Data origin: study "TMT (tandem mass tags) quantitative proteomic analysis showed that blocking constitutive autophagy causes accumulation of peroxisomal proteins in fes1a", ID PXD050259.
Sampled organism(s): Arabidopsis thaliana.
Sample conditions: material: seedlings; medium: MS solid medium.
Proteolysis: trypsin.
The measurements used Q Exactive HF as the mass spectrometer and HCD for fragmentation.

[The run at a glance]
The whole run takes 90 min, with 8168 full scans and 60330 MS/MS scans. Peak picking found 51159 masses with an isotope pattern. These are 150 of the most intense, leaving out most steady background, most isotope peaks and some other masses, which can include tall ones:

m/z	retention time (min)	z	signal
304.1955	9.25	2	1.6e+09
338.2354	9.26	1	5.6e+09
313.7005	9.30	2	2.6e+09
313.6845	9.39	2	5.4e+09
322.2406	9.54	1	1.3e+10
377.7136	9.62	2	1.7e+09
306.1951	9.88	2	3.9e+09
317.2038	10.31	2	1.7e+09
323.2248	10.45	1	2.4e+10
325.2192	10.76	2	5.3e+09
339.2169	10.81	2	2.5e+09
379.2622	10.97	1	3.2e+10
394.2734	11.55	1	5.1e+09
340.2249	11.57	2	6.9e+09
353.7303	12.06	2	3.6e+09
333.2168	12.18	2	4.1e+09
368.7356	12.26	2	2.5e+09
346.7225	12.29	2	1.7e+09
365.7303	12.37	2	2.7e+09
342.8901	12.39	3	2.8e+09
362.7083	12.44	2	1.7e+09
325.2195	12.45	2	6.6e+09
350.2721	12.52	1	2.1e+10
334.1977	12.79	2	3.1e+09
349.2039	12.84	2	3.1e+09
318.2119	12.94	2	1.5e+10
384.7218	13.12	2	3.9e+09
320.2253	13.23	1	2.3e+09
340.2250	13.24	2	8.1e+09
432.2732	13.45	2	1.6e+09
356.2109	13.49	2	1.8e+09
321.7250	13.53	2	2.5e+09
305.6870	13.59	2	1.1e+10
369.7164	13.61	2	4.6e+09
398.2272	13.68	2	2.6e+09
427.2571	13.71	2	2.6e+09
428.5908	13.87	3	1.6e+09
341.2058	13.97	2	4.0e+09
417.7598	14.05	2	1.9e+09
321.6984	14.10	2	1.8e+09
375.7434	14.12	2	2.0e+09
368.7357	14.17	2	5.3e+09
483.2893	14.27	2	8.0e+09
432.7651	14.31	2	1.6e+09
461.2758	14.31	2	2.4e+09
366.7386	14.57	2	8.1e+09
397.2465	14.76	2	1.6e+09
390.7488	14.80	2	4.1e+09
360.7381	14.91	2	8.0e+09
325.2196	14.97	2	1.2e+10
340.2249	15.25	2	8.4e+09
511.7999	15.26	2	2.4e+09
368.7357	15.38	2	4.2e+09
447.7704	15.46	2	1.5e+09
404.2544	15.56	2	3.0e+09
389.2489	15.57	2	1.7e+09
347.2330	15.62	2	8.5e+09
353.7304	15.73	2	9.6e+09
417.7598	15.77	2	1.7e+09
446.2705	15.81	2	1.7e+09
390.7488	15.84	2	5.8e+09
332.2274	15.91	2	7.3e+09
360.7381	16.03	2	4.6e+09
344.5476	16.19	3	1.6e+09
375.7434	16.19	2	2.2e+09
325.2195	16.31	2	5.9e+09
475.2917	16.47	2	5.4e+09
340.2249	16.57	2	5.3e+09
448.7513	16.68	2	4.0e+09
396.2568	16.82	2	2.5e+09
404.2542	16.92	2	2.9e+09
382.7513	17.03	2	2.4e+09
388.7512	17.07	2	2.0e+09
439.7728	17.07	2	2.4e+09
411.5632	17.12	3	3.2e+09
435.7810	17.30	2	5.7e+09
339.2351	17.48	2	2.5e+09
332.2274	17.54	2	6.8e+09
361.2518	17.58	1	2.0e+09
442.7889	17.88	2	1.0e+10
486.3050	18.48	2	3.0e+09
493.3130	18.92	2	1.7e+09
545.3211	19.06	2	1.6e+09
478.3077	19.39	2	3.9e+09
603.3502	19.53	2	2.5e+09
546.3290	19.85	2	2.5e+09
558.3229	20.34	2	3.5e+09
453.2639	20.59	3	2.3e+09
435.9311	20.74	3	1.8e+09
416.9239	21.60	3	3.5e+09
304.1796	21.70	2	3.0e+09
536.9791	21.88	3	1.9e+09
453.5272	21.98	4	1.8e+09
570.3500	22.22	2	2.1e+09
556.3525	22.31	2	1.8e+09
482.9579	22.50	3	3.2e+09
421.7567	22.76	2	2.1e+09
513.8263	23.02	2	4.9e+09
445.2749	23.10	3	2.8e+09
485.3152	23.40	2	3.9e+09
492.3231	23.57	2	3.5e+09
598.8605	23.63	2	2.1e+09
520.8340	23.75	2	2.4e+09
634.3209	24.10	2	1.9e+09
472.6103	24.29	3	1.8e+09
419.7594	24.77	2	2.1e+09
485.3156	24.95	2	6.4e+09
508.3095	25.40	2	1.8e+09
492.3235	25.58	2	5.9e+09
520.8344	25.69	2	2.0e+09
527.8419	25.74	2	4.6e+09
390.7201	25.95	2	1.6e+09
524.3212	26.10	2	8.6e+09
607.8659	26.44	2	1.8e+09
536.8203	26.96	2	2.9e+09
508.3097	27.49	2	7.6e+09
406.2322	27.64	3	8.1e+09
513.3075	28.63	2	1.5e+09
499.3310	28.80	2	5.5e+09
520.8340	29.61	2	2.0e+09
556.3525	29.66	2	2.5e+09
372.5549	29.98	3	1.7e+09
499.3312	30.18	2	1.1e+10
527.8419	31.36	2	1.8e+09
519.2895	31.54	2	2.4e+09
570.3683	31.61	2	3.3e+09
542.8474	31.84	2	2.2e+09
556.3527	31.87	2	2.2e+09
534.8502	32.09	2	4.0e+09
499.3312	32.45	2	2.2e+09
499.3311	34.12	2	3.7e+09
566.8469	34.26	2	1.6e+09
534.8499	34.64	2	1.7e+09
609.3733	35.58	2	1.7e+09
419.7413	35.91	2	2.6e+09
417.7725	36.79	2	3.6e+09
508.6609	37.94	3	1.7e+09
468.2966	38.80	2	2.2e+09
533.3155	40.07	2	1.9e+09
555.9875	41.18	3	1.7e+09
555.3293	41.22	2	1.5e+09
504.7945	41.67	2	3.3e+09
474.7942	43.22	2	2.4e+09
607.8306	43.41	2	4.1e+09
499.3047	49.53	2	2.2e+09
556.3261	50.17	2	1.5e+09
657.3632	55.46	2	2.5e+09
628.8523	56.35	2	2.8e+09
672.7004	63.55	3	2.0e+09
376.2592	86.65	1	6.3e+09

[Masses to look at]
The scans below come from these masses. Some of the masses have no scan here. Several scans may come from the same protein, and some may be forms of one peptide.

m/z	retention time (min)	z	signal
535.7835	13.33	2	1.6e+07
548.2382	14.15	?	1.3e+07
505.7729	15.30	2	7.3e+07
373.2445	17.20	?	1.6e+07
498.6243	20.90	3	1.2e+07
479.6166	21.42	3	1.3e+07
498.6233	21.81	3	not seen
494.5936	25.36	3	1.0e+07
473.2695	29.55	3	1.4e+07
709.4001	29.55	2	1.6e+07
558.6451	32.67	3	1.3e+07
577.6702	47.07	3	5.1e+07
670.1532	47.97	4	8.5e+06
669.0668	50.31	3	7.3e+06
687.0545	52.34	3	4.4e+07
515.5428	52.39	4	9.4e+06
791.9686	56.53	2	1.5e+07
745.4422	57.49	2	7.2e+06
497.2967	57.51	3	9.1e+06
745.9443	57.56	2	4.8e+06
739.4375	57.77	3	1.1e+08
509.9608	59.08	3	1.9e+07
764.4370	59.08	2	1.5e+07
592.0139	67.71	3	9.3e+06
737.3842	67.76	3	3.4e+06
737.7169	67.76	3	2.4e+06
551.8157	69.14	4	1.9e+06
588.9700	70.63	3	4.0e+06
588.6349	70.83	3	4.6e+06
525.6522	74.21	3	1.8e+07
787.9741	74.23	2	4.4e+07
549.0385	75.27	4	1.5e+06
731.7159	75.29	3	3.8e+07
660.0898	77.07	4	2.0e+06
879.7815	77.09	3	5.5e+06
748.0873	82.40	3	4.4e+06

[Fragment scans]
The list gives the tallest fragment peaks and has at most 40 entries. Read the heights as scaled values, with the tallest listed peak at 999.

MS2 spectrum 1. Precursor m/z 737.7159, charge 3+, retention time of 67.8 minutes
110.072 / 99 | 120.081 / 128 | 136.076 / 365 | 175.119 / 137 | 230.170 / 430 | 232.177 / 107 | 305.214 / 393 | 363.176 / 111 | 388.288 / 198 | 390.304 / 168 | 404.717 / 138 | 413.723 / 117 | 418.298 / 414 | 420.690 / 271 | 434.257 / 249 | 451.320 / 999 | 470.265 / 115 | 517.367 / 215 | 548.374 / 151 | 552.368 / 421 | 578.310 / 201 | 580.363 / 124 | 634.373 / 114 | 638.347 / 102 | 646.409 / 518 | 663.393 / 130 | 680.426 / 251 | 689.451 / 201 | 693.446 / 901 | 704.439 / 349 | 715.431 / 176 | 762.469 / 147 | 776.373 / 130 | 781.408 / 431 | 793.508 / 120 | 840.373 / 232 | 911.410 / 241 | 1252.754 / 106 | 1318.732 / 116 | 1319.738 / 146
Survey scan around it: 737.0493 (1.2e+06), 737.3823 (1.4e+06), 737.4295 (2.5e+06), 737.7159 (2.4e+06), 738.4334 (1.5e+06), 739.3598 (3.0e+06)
Possible identities:
1. (tmtpro)-ESGM(ox)DALDNYLQTK(tmtpro) picked at isotope +2, 95%
2. (tmtpro)-ESGM(ox)DALDN(deam)YLQTK(tmtpro) picked at isotope +1, 5%
Deamidation and a 13C precursor both add about 1 Da.
Source protein: Aldehyde dehydrogenase family 2 member C4 (ALDH2C4, Q56YU0)
Ion assignments for the leading candidate: 451.320 y1 | 552.368 y2 | 680.426 y3 | 793.508 y4 | 434.257 b1 | 578.310 b3 | 840.373 b5 | 911.410 b6 | 663.393 y3-17 | 776.373 b5-64 | 136.076 imm. Y | 305.214 whole tag

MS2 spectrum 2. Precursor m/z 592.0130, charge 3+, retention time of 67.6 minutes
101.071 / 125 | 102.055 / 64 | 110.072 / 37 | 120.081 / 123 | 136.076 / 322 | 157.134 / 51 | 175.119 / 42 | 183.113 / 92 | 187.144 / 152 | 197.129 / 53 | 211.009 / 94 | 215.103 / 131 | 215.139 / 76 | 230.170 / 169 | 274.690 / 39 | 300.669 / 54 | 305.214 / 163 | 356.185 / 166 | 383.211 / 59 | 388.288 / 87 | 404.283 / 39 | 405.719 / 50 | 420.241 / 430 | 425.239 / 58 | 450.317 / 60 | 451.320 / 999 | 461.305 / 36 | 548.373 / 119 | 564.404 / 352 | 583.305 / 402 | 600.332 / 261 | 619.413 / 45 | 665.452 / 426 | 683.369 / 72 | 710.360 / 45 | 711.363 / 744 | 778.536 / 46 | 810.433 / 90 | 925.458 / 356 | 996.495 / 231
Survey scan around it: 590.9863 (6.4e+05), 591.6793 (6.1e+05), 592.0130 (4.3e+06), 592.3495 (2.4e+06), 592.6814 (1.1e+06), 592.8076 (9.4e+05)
Possible identities:
1. (tmtpro)-DYQVDAITLK(tmtpro), 99%
Source protein: hypothetical protein (AT9943_LOCUS19541, A0A7G2FAR3)
Ion assignments: 451.320 y1 | 564.404 y2 | 665.452 y3 | 778.536 y4 | 420.241 b1 | 583.305 b2 | 711.363 b3 | 810.433 b4 | 925.458 b5 | 996.495 b6 | 683.369 a3 | 187.144 int IT-28 | 197.129 int IT-18 | 215.103 int VD | 215.139 int IT | 101.071 imm. Q | 136.076 imm. Y | 305.214 whole tag

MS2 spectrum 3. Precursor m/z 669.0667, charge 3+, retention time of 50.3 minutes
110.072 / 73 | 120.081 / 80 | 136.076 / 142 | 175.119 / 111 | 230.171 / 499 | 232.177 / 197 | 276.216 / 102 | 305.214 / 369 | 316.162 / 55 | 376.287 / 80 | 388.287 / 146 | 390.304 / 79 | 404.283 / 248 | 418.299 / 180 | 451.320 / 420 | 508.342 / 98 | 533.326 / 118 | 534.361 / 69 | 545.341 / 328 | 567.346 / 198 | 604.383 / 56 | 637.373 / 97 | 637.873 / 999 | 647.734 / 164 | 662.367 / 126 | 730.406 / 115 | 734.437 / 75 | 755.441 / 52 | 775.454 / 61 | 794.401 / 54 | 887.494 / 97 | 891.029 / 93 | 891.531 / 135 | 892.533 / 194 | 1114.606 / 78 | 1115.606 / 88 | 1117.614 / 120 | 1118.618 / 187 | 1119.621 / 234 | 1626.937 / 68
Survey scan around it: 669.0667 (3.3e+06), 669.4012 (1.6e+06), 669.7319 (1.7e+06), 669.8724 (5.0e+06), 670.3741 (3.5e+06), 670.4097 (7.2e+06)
Possible identities:
1. (tmtpro)-IDEIK(tmtpro)AEM(ox)K(tmtpro), 99%
Source protein: 23.6 kDa heat shock protein, mitochondrial (HSP23.6, Q96331)
Ion assignments: 451.320 y1 | 418.299 b1 | 533.326 b2 | 662.367 b3 | 775.454 b4 | 604.383 b5^2 | 534.361 y2-64 | 734.437 y4-64 | 390.304 a1 | 647.734 precursor-64^3 | 305.214 whole tag

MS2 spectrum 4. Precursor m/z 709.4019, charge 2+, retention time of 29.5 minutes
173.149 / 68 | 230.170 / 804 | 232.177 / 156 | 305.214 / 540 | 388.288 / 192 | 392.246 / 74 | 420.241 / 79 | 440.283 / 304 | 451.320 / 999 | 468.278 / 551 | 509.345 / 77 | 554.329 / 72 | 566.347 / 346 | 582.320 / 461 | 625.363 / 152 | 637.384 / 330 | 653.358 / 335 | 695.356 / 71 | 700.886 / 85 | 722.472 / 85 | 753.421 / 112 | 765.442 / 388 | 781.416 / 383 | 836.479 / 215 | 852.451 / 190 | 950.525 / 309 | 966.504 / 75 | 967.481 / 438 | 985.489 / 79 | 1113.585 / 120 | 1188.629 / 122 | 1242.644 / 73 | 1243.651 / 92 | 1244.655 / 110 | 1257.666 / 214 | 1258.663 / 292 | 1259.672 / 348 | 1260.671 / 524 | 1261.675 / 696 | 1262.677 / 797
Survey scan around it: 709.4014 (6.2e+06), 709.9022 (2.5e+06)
Possible identities:
1. (tmtpro)-YNAGAADK(tmtpro), 99%
Source protein: Aldehyde dehydrogenase family 2 member C4 (ALDH2C4, Q56YU0)
Ion assignments: 451.320 y1 | 566.347 y2 | 637.384 y3 | 765.442 y5 | 836.479 y6 | 950.525 y7 | 468.278 b1 | 582.320 b2 | 653.358 b3 | 781.416 b5 | 852.451 b6 | 967.481 b7 | 440.283 a1 | 554.329 a2 | 625.363 a3 | 753.421 a5 | 700.886 precursor-17^2 | 305.214 whole tag

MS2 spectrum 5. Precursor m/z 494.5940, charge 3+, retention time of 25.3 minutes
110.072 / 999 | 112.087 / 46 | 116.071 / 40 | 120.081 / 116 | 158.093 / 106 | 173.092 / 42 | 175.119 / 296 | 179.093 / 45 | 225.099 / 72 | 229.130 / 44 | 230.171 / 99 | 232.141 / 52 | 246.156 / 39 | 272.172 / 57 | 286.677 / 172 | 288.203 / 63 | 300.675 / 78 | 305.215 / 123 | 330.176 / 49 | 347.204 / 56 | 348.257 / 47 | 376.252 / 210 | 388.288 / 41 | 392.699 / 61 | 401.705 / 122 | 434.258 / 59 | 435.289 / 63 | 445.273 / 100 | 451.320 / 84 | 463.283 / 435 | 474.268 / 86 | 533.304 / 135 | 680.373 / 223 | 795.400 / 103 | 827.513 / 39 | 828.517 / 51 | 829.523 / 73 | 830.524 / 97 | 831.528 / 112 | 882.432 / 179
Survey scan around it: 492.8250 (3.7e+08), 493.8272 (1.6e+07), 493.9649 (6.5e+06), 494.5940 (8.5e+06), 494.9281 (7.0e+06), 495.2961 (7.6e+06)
Possible identities:
1. (tmtpro)-ASHSDFSVTAR, 99%
Source protein: Sterol 14-demethylase (CYP51G1, Q9SAA9)
Ion assignments: 175.119 y1 | 246.156 y2 | 347.204 y3 | 533.304 y5 | 680.373 y6 | 795.400 y7 | 882.432 y8 | 376.252 b1 | 463.283 b2 | 300.675 b3^2 | 401.705 b5^2 | 158.093 y1-17 | 229.130 y2-17 | 330.176 y3-17 | 445.273 b2-18 | 392.699 b5-18^2 | 348.257 a1 | 435.289 a2 | 173.092 int TA | 225.099 int SH | 110.072 imm. H | 112.087 imm. R-17 | 120.081 imm. F | 305.215 whole tag

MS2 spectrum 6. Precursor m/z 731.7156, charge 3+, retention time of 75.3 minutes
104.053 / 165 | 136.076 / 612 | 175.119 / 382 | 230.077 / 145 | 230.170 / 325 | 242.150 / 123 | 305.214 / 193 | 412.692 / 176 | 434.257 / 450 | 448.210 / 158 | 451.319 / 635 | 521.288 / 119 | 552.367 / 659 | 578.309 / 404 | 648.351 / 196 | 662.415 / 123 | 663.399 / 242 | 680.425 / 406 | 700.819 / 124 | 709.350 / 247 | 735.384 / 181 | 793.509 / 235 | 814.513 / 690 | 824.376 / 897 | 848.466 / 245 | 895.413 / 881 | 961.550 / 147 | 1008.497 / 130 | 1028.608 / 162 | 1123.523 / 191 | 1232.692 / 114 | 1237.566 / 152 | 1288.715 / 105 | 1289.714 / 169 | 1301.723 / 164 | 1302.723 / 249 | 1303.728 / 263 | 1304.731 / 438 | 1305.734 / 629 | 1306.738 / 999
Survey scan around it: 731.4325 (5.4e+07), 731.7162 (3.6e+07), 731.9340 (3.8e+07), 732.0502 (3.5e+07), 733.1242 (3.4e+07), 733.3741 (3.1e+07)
Possible identities:
1. (tmtpro)-ESGMDALDNYLQTK(tmtpro), 99%
Source protein: Aldehyde dehydrogenase family 2 member C4 (ALDH2C4, Q56YU0)
Ion assignments: 451.319 y1 | 552.367 y2 | 680.425 y3 | 793.509 y4 | 434.257 b1 | 521.288 b2 | 578.309 b3 | 709.350 b4 | 824.376 b5 | 895.413 b6 | 1008.497 b7 | 1123.523 b8 | 1237.566 b9 | 662.415 y3-18 | 663.399 y3-17 | 230.077 int DN | 242.150 int LQ | 104.053 imm. M | 136.076 imm. Y | 305.214 whole tag
Likely also present: (tmtpro)-EVDSILQVVR, 2+, precursor 731.43. Ions: 175.119 y1 | 648.351 b3 | 735.384 b4 | 814.513 y7 | 848.466 b5 | 961.550 b6 | 1028.608 y9

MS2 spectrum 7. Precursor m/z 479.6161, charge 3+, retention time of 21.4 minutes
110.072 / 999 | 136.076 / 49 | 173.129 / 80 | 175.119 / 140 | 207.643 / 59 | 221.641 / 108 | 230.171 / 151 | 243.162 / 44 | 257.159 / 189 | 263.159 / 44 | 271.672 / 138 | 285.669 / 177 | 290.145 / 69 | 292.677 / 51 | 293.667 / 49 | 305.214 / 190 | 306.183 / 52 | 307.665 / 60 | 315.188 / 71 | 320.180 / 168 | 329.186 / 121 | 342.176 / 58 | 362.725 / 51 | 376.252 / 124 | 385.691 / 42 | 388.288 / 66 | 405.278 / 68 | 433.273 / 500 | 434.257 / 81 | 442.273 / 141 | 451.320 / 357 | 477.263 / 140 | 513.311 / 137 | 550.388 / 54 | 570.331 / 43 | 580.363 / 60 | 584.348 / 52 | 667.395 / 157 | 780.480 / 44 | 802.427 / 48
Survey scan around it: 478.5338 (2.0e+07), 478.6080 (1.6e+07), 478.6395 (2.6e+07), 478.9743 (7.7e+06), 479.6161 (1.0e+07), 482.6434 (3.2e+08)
Possible identities:
1. (tmtpro)-QHSLSEK(tmtpro), 99%
Source protein: non-specific serine/threonine protein kinase (AT9943_LOCUS13817, A0A7G2EUD6)
Ion assignments: 451.320 y1 | 580.363 y2 | 667.395 y3 | 780.480 y4 | 434.257 y5^2 | 433.273 b1 | 570.331 b2 | 285.669 b2^2 | 329.186 b3^2 | 320.180 b3-18^2 | 405.278 a1 | 110.072 imm. H | 305.214 whole tag

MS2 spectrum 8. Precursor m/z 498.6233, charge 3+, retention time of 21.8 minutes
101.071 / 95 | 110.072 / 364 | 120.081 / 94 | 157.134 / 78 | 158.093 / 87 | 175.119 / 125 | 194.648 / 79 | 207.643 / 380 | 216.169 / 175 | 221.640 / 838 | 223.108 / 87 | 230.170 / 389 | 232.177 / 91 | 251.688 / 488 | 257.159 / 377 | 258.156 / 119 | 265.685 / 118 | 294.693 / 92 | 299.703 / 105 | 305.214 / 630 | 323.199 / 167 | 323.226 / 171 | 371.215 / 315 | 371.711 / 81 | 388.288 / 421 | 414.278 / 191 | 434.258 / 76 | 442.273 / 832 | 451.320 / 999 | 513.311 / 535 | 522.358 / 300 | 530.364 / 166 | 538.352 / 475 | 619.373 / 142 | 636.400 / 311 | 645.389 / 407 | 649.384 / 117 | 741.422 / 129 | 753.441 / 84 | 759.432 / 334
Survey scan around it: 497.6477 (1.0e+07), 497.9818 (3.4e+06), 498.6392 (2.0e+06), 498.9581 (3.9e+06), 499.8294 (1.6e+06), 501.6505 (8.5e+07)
Possible identities:
1. (tmtpro)-HALN(deam)SQSK(tmtpro), 98%
Source protein: Succinate--CoA ligase [ADP-forming] subunit alpha-1, mitochondrial (At5g08300, P68209)
Ion assignments: 451.320 y1 | 538.352 y2 | 753.441 y4 | 442.273 b1 | 221.640 b1^2 | 513.311 b2 | 257.159 b2^2 | 741.422 b4 | 371.215 b4^2 | 649.384 y3-17 | 414.278 a1 | 101.071 imm. Q | 110.072 imm. H | 305.214 whole tag

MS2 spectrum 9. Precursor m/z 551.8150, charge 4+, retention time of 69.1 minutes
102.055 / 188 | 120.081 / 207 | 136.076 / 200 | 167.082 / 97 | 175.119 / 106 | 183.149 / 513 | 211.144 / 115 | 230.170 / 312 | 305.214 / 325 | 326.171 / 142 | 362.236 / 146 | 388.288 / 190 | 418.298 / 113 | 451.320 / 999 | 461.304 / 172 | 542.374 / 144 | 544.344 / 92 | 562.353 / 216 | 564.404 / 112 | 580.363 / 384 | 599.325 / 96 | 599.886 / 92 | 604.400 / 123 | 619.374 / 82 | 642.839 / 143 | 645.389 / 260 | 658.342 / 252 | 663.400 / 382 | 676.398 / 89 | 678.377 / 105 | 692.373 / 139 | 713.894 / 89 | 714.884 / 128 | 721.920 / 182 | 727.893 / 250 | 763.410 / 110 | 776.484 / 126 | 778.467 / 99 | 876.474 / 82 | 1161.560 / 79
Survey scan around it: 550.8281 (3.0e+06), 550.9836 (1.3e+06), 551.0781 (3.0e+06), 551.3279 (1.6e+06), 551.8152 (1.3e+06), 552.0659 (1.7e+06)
Possible identities: not identified

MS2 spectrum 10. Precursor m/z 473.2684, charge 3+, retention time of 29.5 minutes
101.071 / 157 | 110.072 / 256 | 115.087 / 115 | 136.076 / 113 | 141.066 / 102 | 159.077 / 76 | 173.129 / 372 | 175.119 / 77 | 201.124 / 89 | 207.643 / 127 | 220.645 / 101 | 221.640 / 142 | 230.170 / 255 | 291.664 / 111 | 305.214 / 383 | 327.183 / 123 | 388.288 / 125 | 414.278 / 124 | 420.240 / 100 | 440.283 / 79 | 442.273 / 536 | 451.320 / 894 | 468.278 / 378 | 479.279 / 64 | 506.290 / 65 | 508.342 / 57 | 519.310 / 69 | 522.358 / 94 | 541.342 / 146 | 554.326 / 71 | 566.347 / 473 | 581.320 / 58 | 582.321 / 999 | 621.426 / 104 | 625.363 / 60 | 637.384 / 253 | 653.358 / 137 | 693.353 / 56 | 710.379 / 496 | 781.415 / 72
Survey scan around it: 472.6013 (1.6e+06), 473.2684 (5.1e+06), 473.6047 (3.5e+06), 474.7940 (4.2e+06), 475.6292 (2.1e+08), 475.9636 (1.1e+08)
Same neutral mass as scan 4, in a different charge state and at about the same time. Shared peaks include scan 4's b1, b2, b3, b5, y1, y2 and y3.
Possible identities:
1. (tmtpro)-YNAGAADK(tmtpro), 99%
Source protein: Aldehyde dehydrogenase family 2 member C4 (ALDH2C4, Q56YU0)
Ion assignments: 451.320 y1 | 566.347 y2 | 637.384 y3 | 468.278 b1 | 582.321 b2 | 653.358 b3 | 710.379 b4 | 781.415 b5 | 693.353 b4-17 | 440.283 a1 | 554.326 a2 | 625.363 a3 | 136.076 imm. Y | 305.214 whole tag

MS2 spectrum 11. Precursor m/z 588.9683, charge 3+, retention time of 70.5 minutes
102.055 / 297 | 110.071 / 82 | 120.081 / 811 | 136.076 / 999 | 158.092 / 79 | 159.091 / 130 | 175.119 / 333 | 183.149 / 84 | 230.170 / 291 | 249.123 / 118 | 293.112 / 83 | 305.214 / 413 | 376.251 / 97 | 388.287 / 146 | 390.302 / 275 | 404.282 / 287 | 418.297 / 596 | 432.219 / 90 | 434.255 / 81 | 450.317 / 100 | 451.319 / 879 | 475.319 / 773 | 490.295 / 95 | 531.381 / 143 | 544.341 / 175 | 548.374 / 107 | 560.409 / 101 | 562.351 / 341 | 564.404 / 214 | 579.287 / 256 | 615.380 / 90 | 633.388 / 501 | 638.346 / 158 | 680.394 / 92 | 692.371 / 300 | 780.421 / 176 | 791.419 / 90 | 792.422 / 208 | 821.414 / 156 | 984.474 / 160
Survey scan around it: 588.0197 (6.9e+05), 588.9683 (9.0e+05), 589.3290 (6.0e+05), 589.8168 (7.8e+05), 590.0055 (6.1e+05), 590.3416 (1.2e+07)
Possible identities:
1. (tmtpro)-IGSAM(ox)YELFQER picked at isotope +1, 99%
Source protein: Succinate--CoA ligase [ADP-forming] subunit alpha-1, mitochondrial (At5g08300, P68209)
Ion assignments: 175.119 y1 | 432.219 y3 | 579.287 y4 | 692.371 y5 | 821.414 y6 | 984.474 y7 | 418.297 b1 | 475.319 b2 | 562.351 b3 | 633.388 b4 | 780.421 b5 | 158.092 y1-17 | 544.341 b3-18 | 615.380 b4-18 | 390.302 a1 | 293.112 int YE | 102.055 imm. E | 120.081 imm. F | 136.076 imm. Y | 305.214 whole tag

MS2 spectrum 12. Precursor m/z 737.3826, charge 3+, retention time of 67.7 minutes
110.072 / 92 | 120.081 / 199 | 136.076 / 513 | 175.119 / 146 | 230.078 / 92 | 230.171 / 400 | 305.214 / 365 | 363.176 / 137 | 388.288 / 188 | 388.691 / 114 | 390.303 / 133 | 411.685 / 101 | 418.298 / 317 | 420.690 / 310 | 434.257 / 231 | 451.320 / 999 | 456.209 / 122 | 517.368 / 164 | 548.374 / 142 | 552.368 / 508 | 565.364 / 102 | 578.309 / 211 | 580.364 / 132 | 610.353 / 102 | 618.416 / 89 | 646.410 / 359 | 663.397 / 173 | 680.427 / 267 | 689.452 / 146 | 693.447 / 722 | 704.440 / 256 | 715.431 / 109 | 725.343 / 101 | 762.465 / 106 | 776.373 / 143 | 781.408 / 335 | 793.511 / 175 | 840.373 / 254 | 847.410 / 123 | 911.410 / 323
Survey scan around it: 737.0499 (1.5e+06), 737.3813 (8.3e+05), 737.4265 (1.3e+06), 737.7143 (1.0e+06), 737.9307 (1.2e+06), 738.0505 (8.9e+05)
Possible identities:
1. (tmtpro)-ESGM(ox)DALDNYLQTK(tmtpro) picked at isotope +1, 98%
Source protein: Aldehyde dehydrogenase family 2 member C4 (ALDH2C4, Q56YU0)
Ion assignments: 451.320 y1 | 552.368 y2 | 680.427 y3 | 793.511 y4 | 434.257 b1 | 578.309 b3 | 725.343 b4 | 840.373 b5 | 911.410 b6 | 663.397 y3-17 | 776.373 b5-64 | 847.410 b6-64 | 136.076 imm. Y | 305.214 whole tag

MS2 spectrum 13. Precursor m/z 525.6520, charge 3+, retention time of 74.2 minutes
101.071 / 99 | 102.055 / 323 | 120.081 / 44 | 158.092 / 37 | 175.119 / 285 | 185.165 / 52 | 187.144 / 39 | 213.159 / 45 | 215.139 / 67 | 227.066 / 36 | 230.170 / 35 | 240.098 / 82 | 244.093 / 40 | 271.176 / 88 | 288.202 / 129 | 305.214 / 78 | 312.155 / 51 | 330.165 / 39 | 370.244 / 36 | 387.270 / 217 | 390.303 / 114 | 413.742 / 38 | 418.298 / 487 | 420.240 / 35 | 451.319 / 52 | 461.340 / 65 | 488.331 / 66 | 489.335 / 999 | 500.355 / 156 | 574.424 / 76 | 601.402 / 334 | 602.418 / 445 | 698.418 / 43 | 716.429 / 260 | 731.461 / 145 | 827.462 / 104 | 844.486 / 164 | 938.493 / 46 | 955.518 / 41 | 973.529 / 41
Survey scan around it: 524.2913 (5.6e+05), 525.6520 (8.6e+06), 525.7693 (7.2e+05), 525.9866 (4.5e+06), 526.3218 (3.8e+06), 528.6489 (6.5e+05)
Possible identities:
1. (tmtpro)-LALEQDTLVIR, 99%
Source protein: 23.6 kDa heat shock protein, mitochondrial (HSP23.6, Q96331)
Ion assignments: 175.119 y1 | 288.202 y2 | 387.270 y3 | 500.355 y4 | 601.402 y5 | 716.429 y6 | 844.486 y7 | 973.529 y8 | 418.298 b1 | 489.335 b2 | 602.418 b3 | 731.461 b4 | 158.092 y1-17 | 271.176 y2-17 | 370.244 y3-17 | 698.418 y6-18 | 827.462 y7-17 | 413.742 y7-18^2 | 955.518 y8-18 | 390.303 a1 | 461.340 a2 | 574.424 a3 | 185.165 int LV-28 | 187.144 int TL-28 | 213.159 int LV | 215.139 int TL | 244.093 int QD | 312.155 int DTL-18 | 330.165 int DTL | 101.071 imm. Q | 102.055 imm. E | 305.214 whole tag

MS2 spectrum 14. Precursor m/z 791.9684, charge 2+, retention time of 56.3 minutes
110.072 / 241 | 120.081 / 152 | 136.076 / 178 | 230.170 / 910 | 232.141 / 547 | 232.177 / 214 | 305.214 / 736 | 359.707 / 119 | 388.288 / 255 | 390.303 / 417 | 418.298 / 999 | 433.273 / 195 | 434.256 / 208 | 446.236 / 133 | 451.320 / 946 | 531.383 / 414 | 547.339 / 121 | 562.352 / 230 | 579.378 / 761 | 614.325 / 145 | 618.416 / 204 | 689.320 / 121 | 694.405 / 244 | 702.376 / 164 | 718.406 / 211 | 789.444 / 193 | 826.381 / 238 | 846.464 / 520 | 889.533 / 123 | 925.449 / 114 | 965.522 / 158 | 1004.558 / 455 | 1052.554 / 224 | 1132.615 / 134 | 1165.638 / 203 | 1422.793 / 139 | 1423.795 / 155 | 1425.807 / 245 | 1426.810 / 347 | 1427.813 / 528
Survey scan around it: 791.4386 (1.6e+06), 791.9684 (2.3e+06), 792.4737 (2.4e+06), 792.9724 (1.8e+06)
Possible identities:
1. (tmtpro)-LLSGDVDQK(tmtpro), 99%
Source protein: Calreticulin-2 (CRT2, Q38858)
Ion assignments: 451.320 y1 | 579.378 y2 | 694.405 y3 | 965.522 y6 | 1052.554 y7 | 1165.638 y8 | 418.298 b1 | 531.383 b2 | 618.416 b3 | 889.533 b6 | 1004.558 b7 | 1132.615 b8 | 562.352 y2-17 | 446.236 y5-17^2 | 390.303 a1 | 305.214 whole tag

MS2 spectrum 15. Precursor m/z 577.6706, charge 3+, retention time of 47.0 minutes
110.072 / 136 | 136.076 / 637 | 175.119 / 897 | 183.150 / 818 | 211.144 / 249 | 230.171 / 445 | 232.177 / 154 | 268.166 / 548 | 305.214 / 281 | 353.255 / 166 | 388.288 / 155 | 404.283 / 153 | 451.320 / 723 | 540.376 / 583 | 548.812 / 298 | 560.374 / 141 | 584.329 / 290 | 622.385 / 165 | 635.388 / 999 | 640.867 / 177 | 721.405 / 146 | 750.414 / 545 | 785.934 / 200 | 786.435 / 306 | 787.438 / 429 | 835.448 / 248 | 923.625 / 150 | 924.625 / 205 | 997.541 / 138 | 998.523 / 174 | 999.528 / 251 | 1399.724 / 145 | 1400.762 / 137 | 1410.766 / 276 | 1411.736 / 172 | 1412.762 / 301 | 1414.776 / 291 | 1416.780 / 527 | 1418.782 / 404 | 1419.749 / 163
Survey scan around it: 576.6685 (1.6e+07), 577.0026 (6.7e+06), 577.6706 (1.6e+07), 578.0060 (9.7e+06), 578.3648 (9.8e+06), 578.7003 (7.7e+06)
Possible identities:
1. (tmtpro)-EK(tmtpro)DDALYLR, 99%
Source protein: 23.6 kDa heat shock protein, mitochondrial (HSP23.6, Q96331)
Ion assignments: 175.119 y1 | 635.388 y5 | 750.414 y6 | 548.812 b4^2 | 584.329 b5^2 | 640.867 b6^2 | 136.076 imm. Y | 305.214 whole tag

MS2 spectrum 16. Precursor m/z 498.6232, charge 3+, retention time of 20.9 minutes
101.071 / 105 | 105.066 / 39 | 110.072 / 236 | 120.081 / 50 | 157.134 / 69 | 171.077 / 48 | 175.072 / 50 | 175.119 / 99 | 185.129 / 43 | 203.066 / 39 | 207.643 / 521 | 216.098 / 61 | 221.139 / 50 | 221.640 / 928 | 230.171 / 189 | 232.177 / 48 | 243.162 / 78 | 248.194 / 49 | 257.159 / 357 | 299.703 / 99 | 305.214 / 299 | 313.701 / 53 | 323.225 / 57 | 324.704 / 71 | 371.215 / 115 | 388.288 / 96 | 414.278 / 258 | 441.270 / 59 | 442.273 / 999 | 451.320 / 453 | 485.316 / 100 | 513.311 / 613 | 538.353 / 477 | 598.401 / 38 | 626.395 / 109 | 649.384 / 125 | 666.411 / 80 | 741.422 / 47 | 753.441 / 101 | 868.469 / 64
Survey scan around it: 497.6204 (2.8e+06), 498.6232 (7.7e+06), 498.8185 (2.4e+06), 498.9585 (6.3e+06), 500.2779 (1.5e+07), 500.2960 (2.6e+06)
The same precursor as scan 8. Recurring here: scan 8's b1^2, b2, b2^2, b4, b4^2, y1, y2 and y4.
Possible identities:
1. (tmtpro)-HALN(deam)SQSK(tmtpro), 99%
Source protein: Succinate--CoA ligase [ADP-forming] subunit alpha-1, mitochondrial (At5g08300, P68209)
Ion assignments: 451.320 y1 | 538.353 y2 | 666.411 y3 | 753.441 y4 | 868.469 y5 | 442.273 b1 | 221.640 b1^2 | 513.311 b2 | 257.159 b2^2 | 626.395 b3 | 313.701 b3^2 | 741.422 b4 | 371.215 b4^2 | 649.384 y3-17 | 324.704 y3-18^2 | 414.278 a1 | 485.316 a2 | 598.401 a3 | 157.134 int AL-28 | 175.072 int N(deam)S-28 | 185.129 int AL | 203.066 int N(deam)S | 216.098 int SQ | 101.071 imm. Q | 110.072 imm. H | 305.214 whole tag

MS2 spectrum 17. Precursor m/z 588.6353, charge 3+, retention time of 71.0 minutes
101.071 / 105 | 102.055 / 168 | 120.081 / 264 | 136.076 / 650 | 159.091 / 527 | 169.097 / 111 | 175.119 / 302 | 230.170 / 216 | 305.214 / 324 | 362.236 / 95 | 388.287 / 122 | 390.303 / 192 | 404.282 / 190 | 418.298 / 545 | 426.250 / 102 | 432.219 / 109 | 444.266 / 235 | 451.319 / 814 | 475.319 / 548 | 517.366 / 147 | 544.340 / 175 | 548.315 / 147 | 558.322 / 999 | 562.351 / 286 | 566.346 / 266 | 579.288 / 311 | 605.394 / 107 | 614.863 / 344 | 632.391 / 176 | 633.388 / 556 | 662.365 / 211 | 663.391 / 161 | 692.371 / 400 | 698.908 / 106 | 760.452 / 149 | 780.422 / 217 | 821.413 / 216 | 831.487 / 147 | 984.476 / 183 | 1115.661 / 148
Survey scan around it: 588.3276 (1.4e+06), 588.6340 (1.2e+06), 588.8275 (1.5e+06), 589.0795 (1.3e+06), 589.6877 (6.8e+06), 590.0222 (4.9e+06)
Possible identities:
1. (tmtpro)-IGSAM(ox)YELFQER, 99%
Source protein: Succinate--CoA ligase [ADP-forming] subunit alpha-1, mitochondrial (At5g08300, P68209)
Ion assignments: 175.119 y1 | 432.219 y3 | 579.288 y4 | 692.371 y5 | 821.413 y6 | 984.476 y7 | 418.298 b1 | 475.319 b2 | 562.351 b3 | 633.388 b4 | 780.422 b5 | 544.340 b3-18 | 390.303 a1 | 605.394 a4 | 101.071 imm. Q | 102.055 imm. E | 120.081 imm. F | 136.076 imm. Y | 305.214 whole tag

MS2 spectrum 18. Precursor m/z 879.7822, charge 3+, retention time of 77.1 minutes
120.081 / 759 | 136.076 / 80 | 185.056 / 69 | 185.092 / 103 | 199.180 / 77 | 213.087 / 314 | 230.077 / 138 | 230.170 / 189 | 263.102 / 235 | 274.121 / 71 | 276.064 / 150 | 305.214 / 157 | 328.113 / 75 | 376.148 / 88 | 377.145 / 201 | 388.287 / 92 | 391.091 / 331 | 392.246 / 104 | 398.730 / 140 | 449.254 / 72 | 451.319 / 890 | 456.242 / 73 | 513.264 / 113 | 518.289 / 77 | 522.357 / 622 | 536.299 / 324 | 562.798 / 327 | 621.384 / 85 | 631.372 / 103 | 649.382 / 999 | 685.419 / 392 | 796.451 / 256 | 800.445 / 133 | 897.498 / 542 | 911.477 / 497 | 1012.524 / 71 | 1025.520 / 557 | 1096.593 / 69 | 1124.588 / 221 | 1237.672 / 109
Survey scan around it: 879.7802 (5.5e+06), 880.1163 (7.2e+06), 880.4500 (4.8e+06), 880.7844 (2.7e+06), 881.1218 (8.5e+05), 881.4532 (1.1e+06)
Possible identities:
1. (tmtpro)-SGSLFDNVLIC(cam)DDPDYAK(tmtpro), 99%
Source protein: Calreticulin-2 (CRT2, Q38858)
Ion assignments: 451.319 y1 | 522.357 y2 | 685.419 y3 | 800.445 y4 | 897.498 y5 | 449.254 y5^2 | 1012.524 y6 | 392.246 b1 | 536.299 b3 | 649.382 b4 | 796.451 b5 | 911.477 b6 | 1025.520 b7 | 1124.588 b8 | 1237.672 b9 | 518.289 b3-18 | 631.372 b4-18 | 621.384 a4 | 1096.593 a8 | 185.092 int DP-28 | 213.087 int DP | 230.077 int DN | 263.102 int FD | 274.121 int IC(cam) | 276.064 int C(cam)D | 328.113 int DDP | 376.148 int PDY | 377.145 int FDN | 391.091 int C(cam)DD | 120.081 imm. F | 136.076 imm. Y | 305.214 whole tag

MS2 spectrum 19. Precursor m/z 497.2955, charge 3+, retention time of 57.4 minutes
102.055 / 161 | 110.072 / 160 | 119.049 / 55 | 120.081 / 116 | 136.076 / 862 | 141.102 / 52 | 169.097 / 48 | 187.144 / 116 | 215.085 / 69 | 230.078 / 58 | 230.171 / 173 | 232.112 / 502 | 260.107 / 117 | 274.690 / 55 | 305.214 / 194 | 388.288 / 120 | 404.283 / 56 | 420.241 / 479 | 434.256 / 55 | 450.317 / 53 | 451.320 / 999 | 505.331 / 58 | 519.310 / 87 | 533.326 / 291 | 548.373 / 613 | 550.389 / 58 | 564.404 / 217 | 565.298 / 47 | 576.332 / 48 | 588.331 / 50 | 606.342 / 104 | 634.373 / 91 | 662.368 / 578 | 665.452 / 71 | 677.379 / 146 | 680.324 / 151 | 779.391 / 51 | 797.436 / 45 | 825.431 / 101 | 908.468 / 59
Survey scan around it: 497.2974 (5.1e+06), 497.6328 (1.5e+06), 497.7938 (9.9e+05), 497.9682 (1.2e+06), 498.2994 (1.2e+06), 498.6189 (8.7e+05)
Possible identities:
1. (tmtpro)-DIEYTIK(tmtpro), 99%
Source protein: LysM domain-containing GPI-anchored protein 2 (LYM2, O23006)
Ion assignments: 451.320 y1 | 564.404 y2 | 665.452 y3 | 420.241 b1 | 533.326 b2 | 662.368 b3 | 825.431 b4 | 908.468 b5-18 | 505.331 a2 | 634.373 a3 | 797.436 a4 | 102.055 imm. E | 136.076 imm. Y | 305.214 whole tag

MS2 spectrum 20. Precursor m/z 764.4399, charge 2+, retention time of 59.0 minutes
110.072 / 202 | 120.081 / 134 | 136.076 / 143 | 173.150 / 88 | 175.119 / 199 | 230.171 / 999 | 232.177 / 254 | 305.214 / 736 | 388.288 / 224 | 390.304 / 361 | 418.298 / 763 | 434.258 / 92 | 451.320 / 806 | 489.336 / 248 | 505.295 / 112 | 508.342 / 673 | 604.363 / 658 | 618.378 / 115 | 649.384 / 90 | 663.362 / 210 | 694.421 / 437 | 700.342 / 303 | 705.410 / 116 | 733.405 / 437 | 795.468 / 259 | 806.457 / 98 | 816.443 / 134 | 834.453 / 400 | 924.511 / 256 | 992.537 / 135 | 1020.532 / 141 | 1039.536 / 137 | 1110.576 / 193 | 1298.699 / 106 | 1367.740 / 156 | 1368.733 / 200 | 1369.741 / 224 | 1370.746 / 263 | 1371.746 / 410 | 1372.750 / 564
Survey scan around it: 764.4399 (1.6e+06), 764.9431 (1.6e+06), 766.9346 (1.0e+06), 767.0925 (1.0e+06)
Possible identities:
1. (tmtpro)-LADETWGK(tmtpro), 99%
Source protein: Calreticulin-2 (CRT2, Q38858)
Ion assignments: 451.320 y1 | 508.342 y2 | 694.421 y3 | 795.468 y4 | 924.511 y5 | 1039.536 y6 | 1110.576 y7 | 418.298 b1 | 489.336 b2 | 604.363 b3 | 733.405 b4 | 834.453 b5 | 1020.532 b6 | 816.443 b5-18 | 390.304 a1 | 705.410 a4 | 806.457 a5 | 992.537 a6 | 305.214 whole tag

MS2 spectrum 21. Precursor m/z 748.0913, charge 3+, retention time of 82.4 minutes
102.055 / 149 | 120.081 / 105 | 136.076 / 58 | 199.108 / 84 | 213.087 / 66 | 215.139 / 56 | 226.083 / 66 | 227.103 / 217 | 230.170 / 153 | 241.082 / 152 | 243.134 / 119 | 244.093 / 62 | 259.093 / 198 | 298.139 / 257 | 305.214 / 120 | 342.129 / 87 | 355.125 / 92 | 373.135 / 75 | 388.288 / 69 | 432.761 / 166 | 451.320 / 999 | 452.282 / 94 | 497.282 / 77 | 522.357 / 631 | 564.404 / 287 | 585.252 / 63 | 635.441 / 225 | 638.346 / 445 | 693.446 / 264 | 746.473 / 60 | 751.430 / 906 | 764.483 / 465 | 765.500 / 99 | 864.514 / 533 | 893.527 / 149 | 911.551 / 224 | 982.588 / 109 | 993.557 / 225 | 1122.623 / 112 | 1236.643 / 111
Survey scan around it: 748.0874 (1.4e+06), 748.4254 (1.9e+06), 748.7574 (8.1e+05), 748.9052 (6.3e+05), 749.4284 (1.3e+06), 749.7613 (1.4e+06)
Possible identities:
1. (tmtpro)-FADLIEENIEELAK(tmtpro), 99%
Source protein: Aldehyde dehydrogenase family 2 member C4 (ALDH2C4, Q56YU0)
Ion assignments: 451.320 y1 | 522.357 y2 | 635.441 y3 | 764.483 y4 | 893.527 y5 | 452.282 b1 | 638.346 b3 | 751.430 b4 | 864.514 b5 | 993.557 b6 | 1236.643 b8 | 746.473 y4-18 | 215.139 int IE-28 | 226.083 int EN-18 | 241.082 int EE-18 | 243.134 int IE | 244.093 int EN | 259.093 int EE | 355.125 int EEN-18 | 373.135 int EEN | 102.055 imm. E | 120.081 imm. F | 305.214 whole tag

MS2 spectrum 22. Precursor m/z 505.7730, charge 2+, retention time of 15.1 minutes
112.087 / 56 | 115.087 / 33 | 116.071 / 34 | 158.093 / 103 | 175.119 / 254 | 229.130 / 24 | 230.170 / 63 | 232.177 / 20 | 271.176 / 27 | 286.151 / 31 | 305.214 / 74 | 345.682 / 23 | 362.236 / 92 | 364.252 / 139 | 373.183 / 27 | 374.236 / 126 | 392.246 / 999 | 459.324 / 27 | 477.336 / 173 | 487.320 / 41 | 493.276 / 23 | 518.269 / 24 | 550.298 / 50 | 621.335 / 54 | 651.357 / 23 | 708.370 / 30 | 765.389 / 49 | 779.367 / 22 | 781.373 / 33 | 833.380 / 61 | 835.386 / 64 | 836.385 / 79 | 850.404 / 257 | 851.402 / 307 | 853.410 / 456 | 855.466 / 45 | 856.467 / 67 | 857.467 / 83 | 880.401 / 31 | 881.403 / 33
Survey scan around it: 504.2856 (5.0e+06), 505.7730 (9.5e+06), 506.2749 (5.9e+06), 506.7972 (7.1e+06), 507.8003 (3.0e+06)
Possible identities:
1. (tmtpro)-GMGASGAR, 99%
Source protein: 23.6 kDa heat shock protein, mitochondrial (HSP23.6, Q96331)
Ion assignments: 175.119 y1 | 518.269 y6 | 362.236 b1 | 493.276 b2 | 550.298 b3 | 621.335 b4 | 708.370 b5 | 765.389 b6 | 158.093 y1-17 | 229.130 y2-17 | 286.151 y3-17 | 373.183 y4-17 | 112.087 imm. R-17 | 305.214 whole tag

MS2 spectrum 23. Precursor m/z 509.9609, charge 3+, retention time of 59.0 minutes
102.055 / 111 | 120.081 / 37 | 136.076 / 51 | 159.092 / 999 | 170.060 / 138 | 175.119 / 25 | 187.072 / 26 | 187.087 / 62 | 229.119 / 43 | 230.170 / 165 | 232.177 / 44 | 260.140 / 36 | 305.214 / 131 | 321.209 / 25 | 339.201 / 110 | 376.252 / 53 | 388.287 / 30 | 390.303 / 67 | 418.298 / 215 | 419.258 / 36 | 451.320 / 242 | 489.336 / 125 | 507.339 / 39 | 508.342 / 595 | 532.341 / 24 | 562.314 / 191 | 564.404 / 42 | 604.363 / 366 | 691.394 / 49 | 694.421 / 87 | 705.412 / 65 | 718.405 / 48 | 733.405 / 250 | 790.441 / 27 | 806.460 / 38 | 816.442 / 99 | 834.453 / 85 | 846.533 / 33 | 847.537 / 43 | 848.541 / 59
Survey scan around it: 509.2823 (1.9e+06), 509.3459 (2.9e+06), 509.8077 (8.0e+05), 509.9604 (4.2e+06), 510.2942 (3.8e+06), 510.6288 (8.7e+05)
Same neutral mass as scan 20, at another charge and at about the same time. The peaks in common include scan 20's b1, b2, b3, b4, b5, y1, y2 and y3.
Possible identities:
1. (tmtpro)-LADETWGK(tmtpro), 99%
Source protein: Calreticulin-2 (CRT2, Q38858)
Ion assignments: 451.320 y1 | 508.342 y2 | 694.421 y3 | 418.298 b1 | 489.336 b2 | 604.363 b3 | 733.405 b4 | 834.453 b5 | 339.201 y3-17^2 | 816.442 b5-18 | 390.303 a1 | 705.412 a4 | 806.460 a5 | 187.072 int AD | 102.055 imm. E | 159.092 imm. W | 305.214 whole tag

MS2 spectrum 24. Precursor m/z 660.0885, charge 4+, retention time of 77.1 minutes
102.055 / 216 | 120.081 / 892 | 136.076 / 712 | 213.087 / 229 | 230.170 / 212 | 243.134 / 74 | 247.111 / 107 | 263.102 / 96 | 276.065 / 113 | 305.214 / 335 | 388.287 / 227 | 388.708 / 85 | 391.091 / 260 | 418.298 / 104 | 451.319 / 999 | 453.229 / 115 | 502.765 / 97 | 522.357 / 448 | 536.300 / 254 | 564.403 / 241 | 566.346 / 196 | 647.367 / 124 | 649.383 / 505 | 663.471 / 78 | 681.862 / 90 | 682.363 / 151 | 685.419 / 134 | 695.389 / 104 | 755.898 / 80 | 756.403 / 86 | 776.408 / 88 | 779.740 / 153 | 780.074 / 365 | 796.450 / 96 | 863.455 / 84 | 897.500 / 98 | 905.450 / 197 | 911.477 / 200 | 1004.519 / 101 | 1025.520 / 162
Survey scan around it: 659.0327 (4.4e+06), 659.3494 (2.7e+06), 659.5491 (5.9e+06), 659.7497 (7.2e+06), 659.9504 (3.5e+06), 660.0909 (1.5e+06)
The same neutral mass as scan 18, at another charge and at about the same time. Shared peaks include that scan's b4, b5, b6, b7, y1, y2, y3 and y5.
Possible identities:
1. (tmtpro)-SGSLFDNVLIC(cam)DDPDYAK(tmtpro), 99%
Source protein: Calreticulin-2 (CRT2, Q38858)
Ion assignments: 451.319 y1 | 522.357 y2 | 685.419 y3 | 897.500 y5 | 536.300 b3 | 649.383 b4 | 796.450 b5 | 911.477 b6 | 1025.520 b7 | 213.087 int DP | 263.102 int FD | 276.065 int C(cam)D | 391.091 int C(cam)DD | 120.081 imm. F | 136.076 imm. Y | 305.214 whole tag

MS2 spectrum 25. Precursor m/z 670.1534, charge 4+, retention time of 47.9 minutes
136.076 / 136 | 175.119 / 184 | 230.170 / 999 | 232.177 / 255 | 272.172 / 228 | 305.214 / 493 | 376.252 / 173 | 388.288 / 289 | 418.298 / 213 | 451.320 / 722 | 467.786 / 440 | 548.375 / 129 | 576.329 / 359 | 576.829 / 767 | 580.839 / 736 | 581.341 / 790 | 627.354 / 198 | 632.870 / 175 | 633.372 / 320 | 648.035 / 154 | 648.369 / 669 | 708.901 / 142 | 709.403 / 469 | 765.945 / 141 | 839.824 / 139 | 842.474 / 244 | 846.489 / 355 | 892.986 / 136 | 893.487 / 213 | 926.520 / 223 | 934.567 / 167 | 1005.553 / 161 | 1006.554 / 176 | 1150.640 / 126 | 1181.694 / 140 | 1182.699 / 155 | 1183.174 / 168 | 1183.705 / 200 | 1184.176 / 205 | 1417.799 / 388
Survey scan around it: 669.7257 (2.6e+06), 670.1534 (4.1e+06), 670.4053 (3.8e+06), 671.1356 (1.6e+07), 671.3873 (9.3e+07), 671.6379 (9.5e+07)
Possible identities:
1. (tmtpro)-SK(tmtpro)EEGNVAEELK(tmtpro)K(tmtpro), 45%
2. (tmtpro)-AVRYMPTQTISELK(tmtpro)K(tmtpro), 15%
3. anything else, 40%
Different peptides fit this precursor.
Source protein: Uncharacterized protein (At3g57990, A0A384LI97), if the peptide is right
Ion assignments for the leading candidate: 451.320 y1 | 627.354 b6^2 | 305.214 whole tag

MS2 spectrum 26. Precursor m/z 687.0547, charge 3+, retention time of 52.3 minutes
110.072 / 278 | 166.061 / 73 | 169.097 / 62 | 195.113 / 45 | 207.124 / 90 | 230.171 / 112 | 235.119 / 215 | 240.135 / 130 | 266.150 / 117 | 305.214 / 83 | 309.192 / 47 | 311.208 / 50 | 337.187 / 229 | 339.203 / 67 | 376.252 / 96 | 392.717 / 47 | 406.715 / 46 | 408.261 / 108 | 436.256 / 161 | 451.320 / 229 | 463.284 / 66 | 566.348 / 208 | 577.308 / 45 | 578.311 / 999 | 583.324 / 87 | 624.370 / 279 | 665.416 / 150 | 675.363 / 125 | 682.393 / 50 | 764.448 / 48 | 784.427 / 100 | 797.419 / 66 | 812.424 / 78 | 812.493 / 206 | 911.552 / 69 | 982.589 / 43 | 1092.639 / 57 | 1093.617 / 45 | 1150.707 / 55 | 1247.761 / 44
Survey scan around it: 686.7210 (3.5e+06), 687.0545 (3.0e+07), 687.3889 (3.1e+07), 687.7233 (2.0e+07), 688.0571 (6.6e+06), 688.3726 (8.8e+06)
Possible identities:
1. (tmtpro)-ASDPHPPAAVFVDK(tmtpro), 99%
Source protein: Succinate--CoA ligase [ADP-forming] subunit alpha-1, mitochondrial (At5g08300, P68209)
Ion assignments: 451.320 y1 | 566.348 y2 | 665.416 y3 | 911.552 y5 | 982.589 y6 | 624.370 y9^2 | 376.252 b1 | 463.284 b2 | 578.311 b3 | 675.363 b4 | 812.424 b5 | 406.715 b5^2 | 784.427 a5 | 169.097 int PA | 195.113 int PP | 207.124 int PH-28 | 235.119 int PH | 240.135 int PAA | 266.150 int PPA | 337.187 int PPAA | 339.203 int PAAV | 436.256 int PPAAV | 583.324 int PPAAVF | 110.072 imm. H | 305.214 whole tag

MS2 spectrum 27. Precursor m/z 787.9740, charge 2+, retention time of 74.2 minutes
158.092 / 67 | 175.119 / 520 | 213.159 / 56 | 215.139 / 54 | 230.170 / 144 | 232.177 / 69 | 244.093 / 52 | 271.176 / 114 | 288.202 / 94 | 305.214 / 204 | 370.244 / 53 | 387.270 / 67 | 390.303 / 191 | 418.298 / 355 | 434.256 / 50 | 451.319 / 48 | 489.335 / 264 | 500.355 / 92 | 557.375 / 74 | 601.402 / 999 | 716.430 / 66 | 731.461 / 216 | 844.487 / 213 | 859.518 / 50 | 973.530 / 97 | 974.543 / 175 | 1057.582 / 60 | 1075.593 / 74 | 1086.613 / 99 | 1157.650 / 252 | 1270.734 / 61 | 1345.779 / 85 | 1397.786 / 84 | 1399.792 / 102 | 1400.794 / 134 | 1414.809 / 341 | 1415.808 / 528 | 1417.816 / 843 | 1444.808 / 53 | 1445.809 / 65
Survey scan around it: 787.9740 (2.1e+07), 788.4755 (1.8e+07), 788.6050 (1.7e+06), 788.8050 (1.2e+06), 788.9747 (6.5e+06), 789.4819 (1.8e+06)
Same neutral mass as scan 13, at another charge and at about the same time. The peaks in common include scan 13's y1, y2, y3, y4, y5, y6, y7 and y8.
Possible identities:
1. (tmtpro)-LALEQDTLVIR, 99%
Source protein: 23.6 kDa heat shock protein, mitochondrial (HSP23.6, Q96331)
Ion assignments: 175.119 y1 | 288.202 y2 | 387.270 y3 | 500.355 y4 | 601.402 y5 | 716.430 y6 | 844.487 y7 | 973.530 y8 | 1086.613 y9 | 1157.650 y10 | 418.298 b1 | 489.335 b2 | 731.461 b4 | 859.518 b5 | 974.543 b6 | 1075.593 b7 | 158.092 y1-17 | 271.176 y2-17 | 370.244 y3-17 | 1057.582 b7-18 | 390.303 a1 | 213.159 int LV | 215.139 int TL | 244.093 int QD | 305.214 whole tag

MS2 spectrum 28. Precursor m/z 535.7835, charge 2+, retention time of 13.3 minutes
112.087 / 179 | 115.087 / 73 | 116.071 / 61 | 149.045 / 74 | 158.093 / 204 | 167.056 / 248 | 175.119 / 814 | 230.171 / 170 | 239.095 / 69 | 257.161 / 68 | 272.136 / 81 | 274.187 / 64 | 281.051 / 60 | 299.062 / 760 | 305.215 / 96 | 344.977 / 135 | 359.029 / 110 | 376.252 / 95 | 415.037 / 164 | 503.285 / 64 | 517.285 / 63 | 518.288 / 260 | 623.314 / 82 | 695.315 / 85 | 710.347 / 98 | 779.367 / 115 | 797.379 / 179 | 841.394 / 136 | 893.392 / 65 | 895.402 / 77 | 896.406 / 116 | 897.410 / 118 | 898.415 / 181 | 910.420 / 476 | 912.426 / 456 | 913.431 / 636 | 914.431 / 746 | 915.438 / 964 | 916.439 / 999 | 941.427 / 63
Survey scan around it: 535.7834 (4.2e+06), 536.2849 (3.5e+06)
Possible identities:
1. (tmtpro)-AC(cam)SSSVR, 99%
Source protein: LysM domain-containing GPI-anchored protein 2 (LYM2, O23006)
Ion assignments: 175.119 y1 | 274.187 y2 | 695.315 y6 | 376.252 b1 | 623.314 b3 | 710.347 b4 | 797.379 b5 | 158.093 y1-17 | 257.161 y2-17 | 779.367 b5-18 | 112.087 imm. R-17 | 305.215 whole tag

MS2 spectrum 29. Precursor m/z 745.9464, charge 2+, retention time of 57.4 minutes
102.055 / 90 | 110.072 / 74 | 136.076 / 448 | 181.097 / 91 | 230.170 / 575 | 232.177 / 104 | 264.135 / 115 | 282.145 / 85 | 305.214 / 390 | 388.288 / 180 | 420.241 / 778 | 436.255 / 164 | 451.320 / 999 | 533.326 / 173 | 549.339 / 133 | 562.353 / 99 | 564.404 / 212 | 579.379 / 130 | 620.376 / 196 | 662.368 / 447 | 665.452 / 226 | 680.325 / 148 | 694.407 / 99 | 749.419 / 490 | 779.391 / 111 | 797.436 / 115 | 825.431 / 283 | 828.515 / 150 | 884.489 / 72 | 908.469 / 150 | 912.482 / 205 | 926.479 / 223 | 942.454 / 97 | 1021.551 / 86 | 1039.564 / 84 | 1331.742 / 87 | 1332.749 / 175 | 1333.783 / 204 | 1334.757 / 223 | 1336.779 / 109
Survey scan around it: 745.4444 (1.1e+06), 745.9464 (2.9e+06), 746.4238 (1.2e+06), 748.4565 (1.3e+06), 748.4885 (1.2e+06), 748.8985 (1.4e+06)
Possible identities:
1. (tmtpro)-DIEYTIK(tmtpro) picked at isotope +1, 99%
Source protein: LysM domain-containing GPI-anchored protein 2 (LYM2, O23006)
Ion assignments: 451.320 y1 | 564.404 y2 | 665.452 y3 | 828.515 y4 | 420.241 b1 | 533.326 b2 | 662.368 b3 | 825.431 b4 | 926.479 b5 | 1039.564 b6 | 908.469 b5-18 | 1021.551 b6-18 | 797.436 a4 | 102.055 imm. E | 136.076 imm. Y | 305.214 whole tag

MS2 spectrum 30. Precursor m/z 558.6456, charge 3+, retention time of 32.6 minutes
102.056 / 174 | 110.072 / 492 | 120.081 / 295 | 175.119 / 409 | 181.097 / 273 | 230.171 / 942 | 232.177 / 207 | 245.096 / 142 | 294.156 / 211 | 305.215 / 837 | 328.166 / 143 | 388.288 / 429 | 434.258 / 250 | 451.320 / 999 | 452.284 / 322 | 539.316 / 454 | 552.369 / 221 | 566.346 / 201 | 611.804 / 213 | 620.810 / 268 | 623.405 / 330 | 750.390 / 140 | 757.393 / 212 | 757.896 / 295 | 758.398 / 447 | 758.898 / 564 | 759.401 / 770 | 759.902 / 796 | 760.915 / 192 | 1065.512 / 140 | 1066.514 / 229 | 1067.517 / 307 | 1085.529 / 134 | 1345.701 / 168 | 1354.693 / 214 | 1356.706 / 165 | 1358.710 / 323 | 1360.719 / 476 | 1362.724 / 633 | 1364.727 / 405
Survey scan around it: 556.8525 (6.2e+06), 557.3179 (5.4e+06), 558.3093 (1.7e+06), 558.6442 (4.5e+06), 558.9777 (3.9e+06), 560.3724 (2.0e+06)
Possible identities:
1. (tmtpro)-FSPGREEDK(tmtpro) picked at isotope +1, 98%
Source protein: Sterol 14-demethylase (CYP51G1, Q9SAA9)
Ion assignments: 451.320 y1 | 566.346 y2 | 452.284 b1 | 539.316 b2 | 611.804 b8^2 | 102.056 imm. E | 120.081 imm. F | 305.215 whole tag

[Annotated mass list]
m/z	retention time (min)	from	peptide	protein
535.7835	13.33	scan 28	(tmtpro)-AC(cam)SSSVR	LYM2
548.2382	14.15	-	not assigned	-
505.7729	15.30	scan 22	(tmtpro)-GMGASGAR	HSP23.6
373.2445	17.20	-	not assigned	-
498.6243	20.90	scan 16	(tmtpro)-HALN(deam)SQSK(tmtpro)	At5g08300
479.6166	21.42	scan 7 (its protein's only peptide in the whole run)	(tmtpro)-QHSLSEK(tmtpro)	non-specific serine/threonine protein kinase (A0A7G2EUD6) (rests on one peptide)
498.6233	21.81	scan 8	(tmtpro)-HALN(deam)SQSK(tmtpro)	At5g08300
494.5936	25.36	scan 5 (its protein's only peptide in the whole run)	(tmtpro)-ASHSDFSVTAR	CYP51G1 (rests on one peptide)
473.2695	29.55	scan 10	(tmtpro)-YNAGAADK(tmtpro)	ALDH2C4
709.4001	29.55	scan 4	(tmtpro)-YNAGAADK(tmtpro)	ALDH2C4
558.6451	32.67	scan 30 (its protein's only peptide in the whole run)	(tmtpro)-FSPGREEDK(tmtpro) picked at isotope +1	CYP51G1 (rests on one peptide)
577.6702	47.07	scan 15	(tmtpro)-EK(tmtpro)DDALYLR	HSP23.6
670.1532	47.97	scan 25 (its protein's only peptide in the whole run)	(tmtpro)-SK(tmtpro)EEGNVAEELK(tmtpro)K(tmtpro) (only a guess)	Uncharacterized protein (A0A384LI97), if the peptide is right (rests on one peptide)
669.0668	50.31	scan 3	(tmtpro)-IDEIK(tmtpro)AEM(ox)K(tmtpro)	HSP23.6
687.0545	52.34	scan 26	(tmtpro)-ASDPHPPAAVFVDK(tmtpro)	At5g08300
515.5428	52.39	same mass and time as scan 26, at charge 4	(tmtpro)-ASDPHPPAAVFVDK(tmtpro)	At5g08300
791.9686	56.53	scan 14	(tmtpro)-LLSGDVDQK(tmtpro)	CRT2
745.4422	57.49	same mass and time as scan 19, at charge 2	(tmtpro)-DIEYTIK(tmtpro)	LYM2
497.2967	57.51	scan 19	(tmtpro)-DIEYTIK(tmtpro)	LYM2
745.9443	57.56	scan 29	(tmtpro)-DIEYTIK(tmtpro) picked at isotope +1	LYM2
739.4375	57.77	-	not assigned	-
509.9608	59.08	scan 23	(tmtpro)-LADETWGK(tmtpro)	CRT2
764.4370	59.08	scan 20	(tmtpro)-LADETWGK(tmtpro)	CRT2
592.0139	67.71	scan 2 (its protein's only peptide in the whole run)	(tmtpro)-DYQVDAITLK(tmtpro)	hypothetical protein (A0A7G2FAR3) (rests on one peptide)
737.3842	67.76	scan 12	(tmtpro)-ESGM(ox)DALDNYLQTK(tmtpro) picked at isotope +1	ALDH2C4
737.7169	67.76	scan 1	(tmtpro)-ESGM(ox)DALDNYLQTK(tmtpro) picked at isotope +2	ALDH2C4
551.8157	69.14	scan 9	not assigned	-
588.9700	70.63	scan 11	(tmtpro)-IGSAM(ox)YELFQER picked at isotope +1	At5g08300
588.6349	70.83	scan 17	(tmtpro)-IGSAM(ox)YELFQER	At5g08300
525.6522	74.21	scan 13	(tmtpro)-LALEQDTLVIR	HSP23.6
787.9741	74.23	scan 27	(tmtpro)-LALEQDTLVIR	HSP23.6
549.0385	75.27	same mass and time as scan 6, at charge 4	(tmtpro)-ESGMDALDNYLQTK(tmtpro)	ALDH2C4
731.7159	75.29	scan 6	(tmtpro)-ESGMDALDNYLQTK(tmtpro)	ALDH2C4
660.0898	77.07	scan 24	(tmtpro)-SGSLFDNVLIC(cam)DDPDYAK(tmtpro)	CRT2
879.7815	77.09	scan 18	(tmtpro)-SGSLFDNVLIC(cam)DDPDYAK(tmtpro)	CRT2
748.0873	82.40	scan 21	(tmtpro)-FADLIEENIEELAK(tmtpro)	ALDH2C4

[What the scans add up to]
- Scans 1, 4, 6, 10, 12 and 21: 3 peptides of Aldehyde dehydrogenase family 2 member C4 (ALDH2C4, Q56YU0). These scans cover residues 90-103, 130-137 and 476-489 of its 501 residues.
- Scans 3, 13, 15, 22 and 27: 4 peptides of 23.6 kDa heat shock protein, mitochondrial (HSP23.6, Q96331). These scans cover residues 99-106, 113-121, 134-144 and 177-185 of its 210 residues.
- Scans 5 and 30: 2 peptides of Sterol 14-demethylase (CYP51G1, Q9SAA9). These scans cover residues 360-370 and 408-416 of its 488 residues.
- Scans 8, 11, 16, 17 and 26: 3 peptides of Succinate--CoA ligase [ADP-forming] subunit alpha-1, mitochondrial (At5g08300, P68209). These scans cover residues 43-56, 159-166 and 331-342 of its 347 residues.
- Scans 14, 18, 20, 23 and 24: 3 peptides of Calreticulin-2 (CRT2, Q38858). These scans cover residues 115-123, 327-344 and 346-353 of its 424 residues.
- Scans 19, 28 and 29: 2 peptides of LysM domain-containing GPI-anchored protein 2 (LYM2, O23006). These scans cover residues 107-113 and 220-226 of its 350 residues.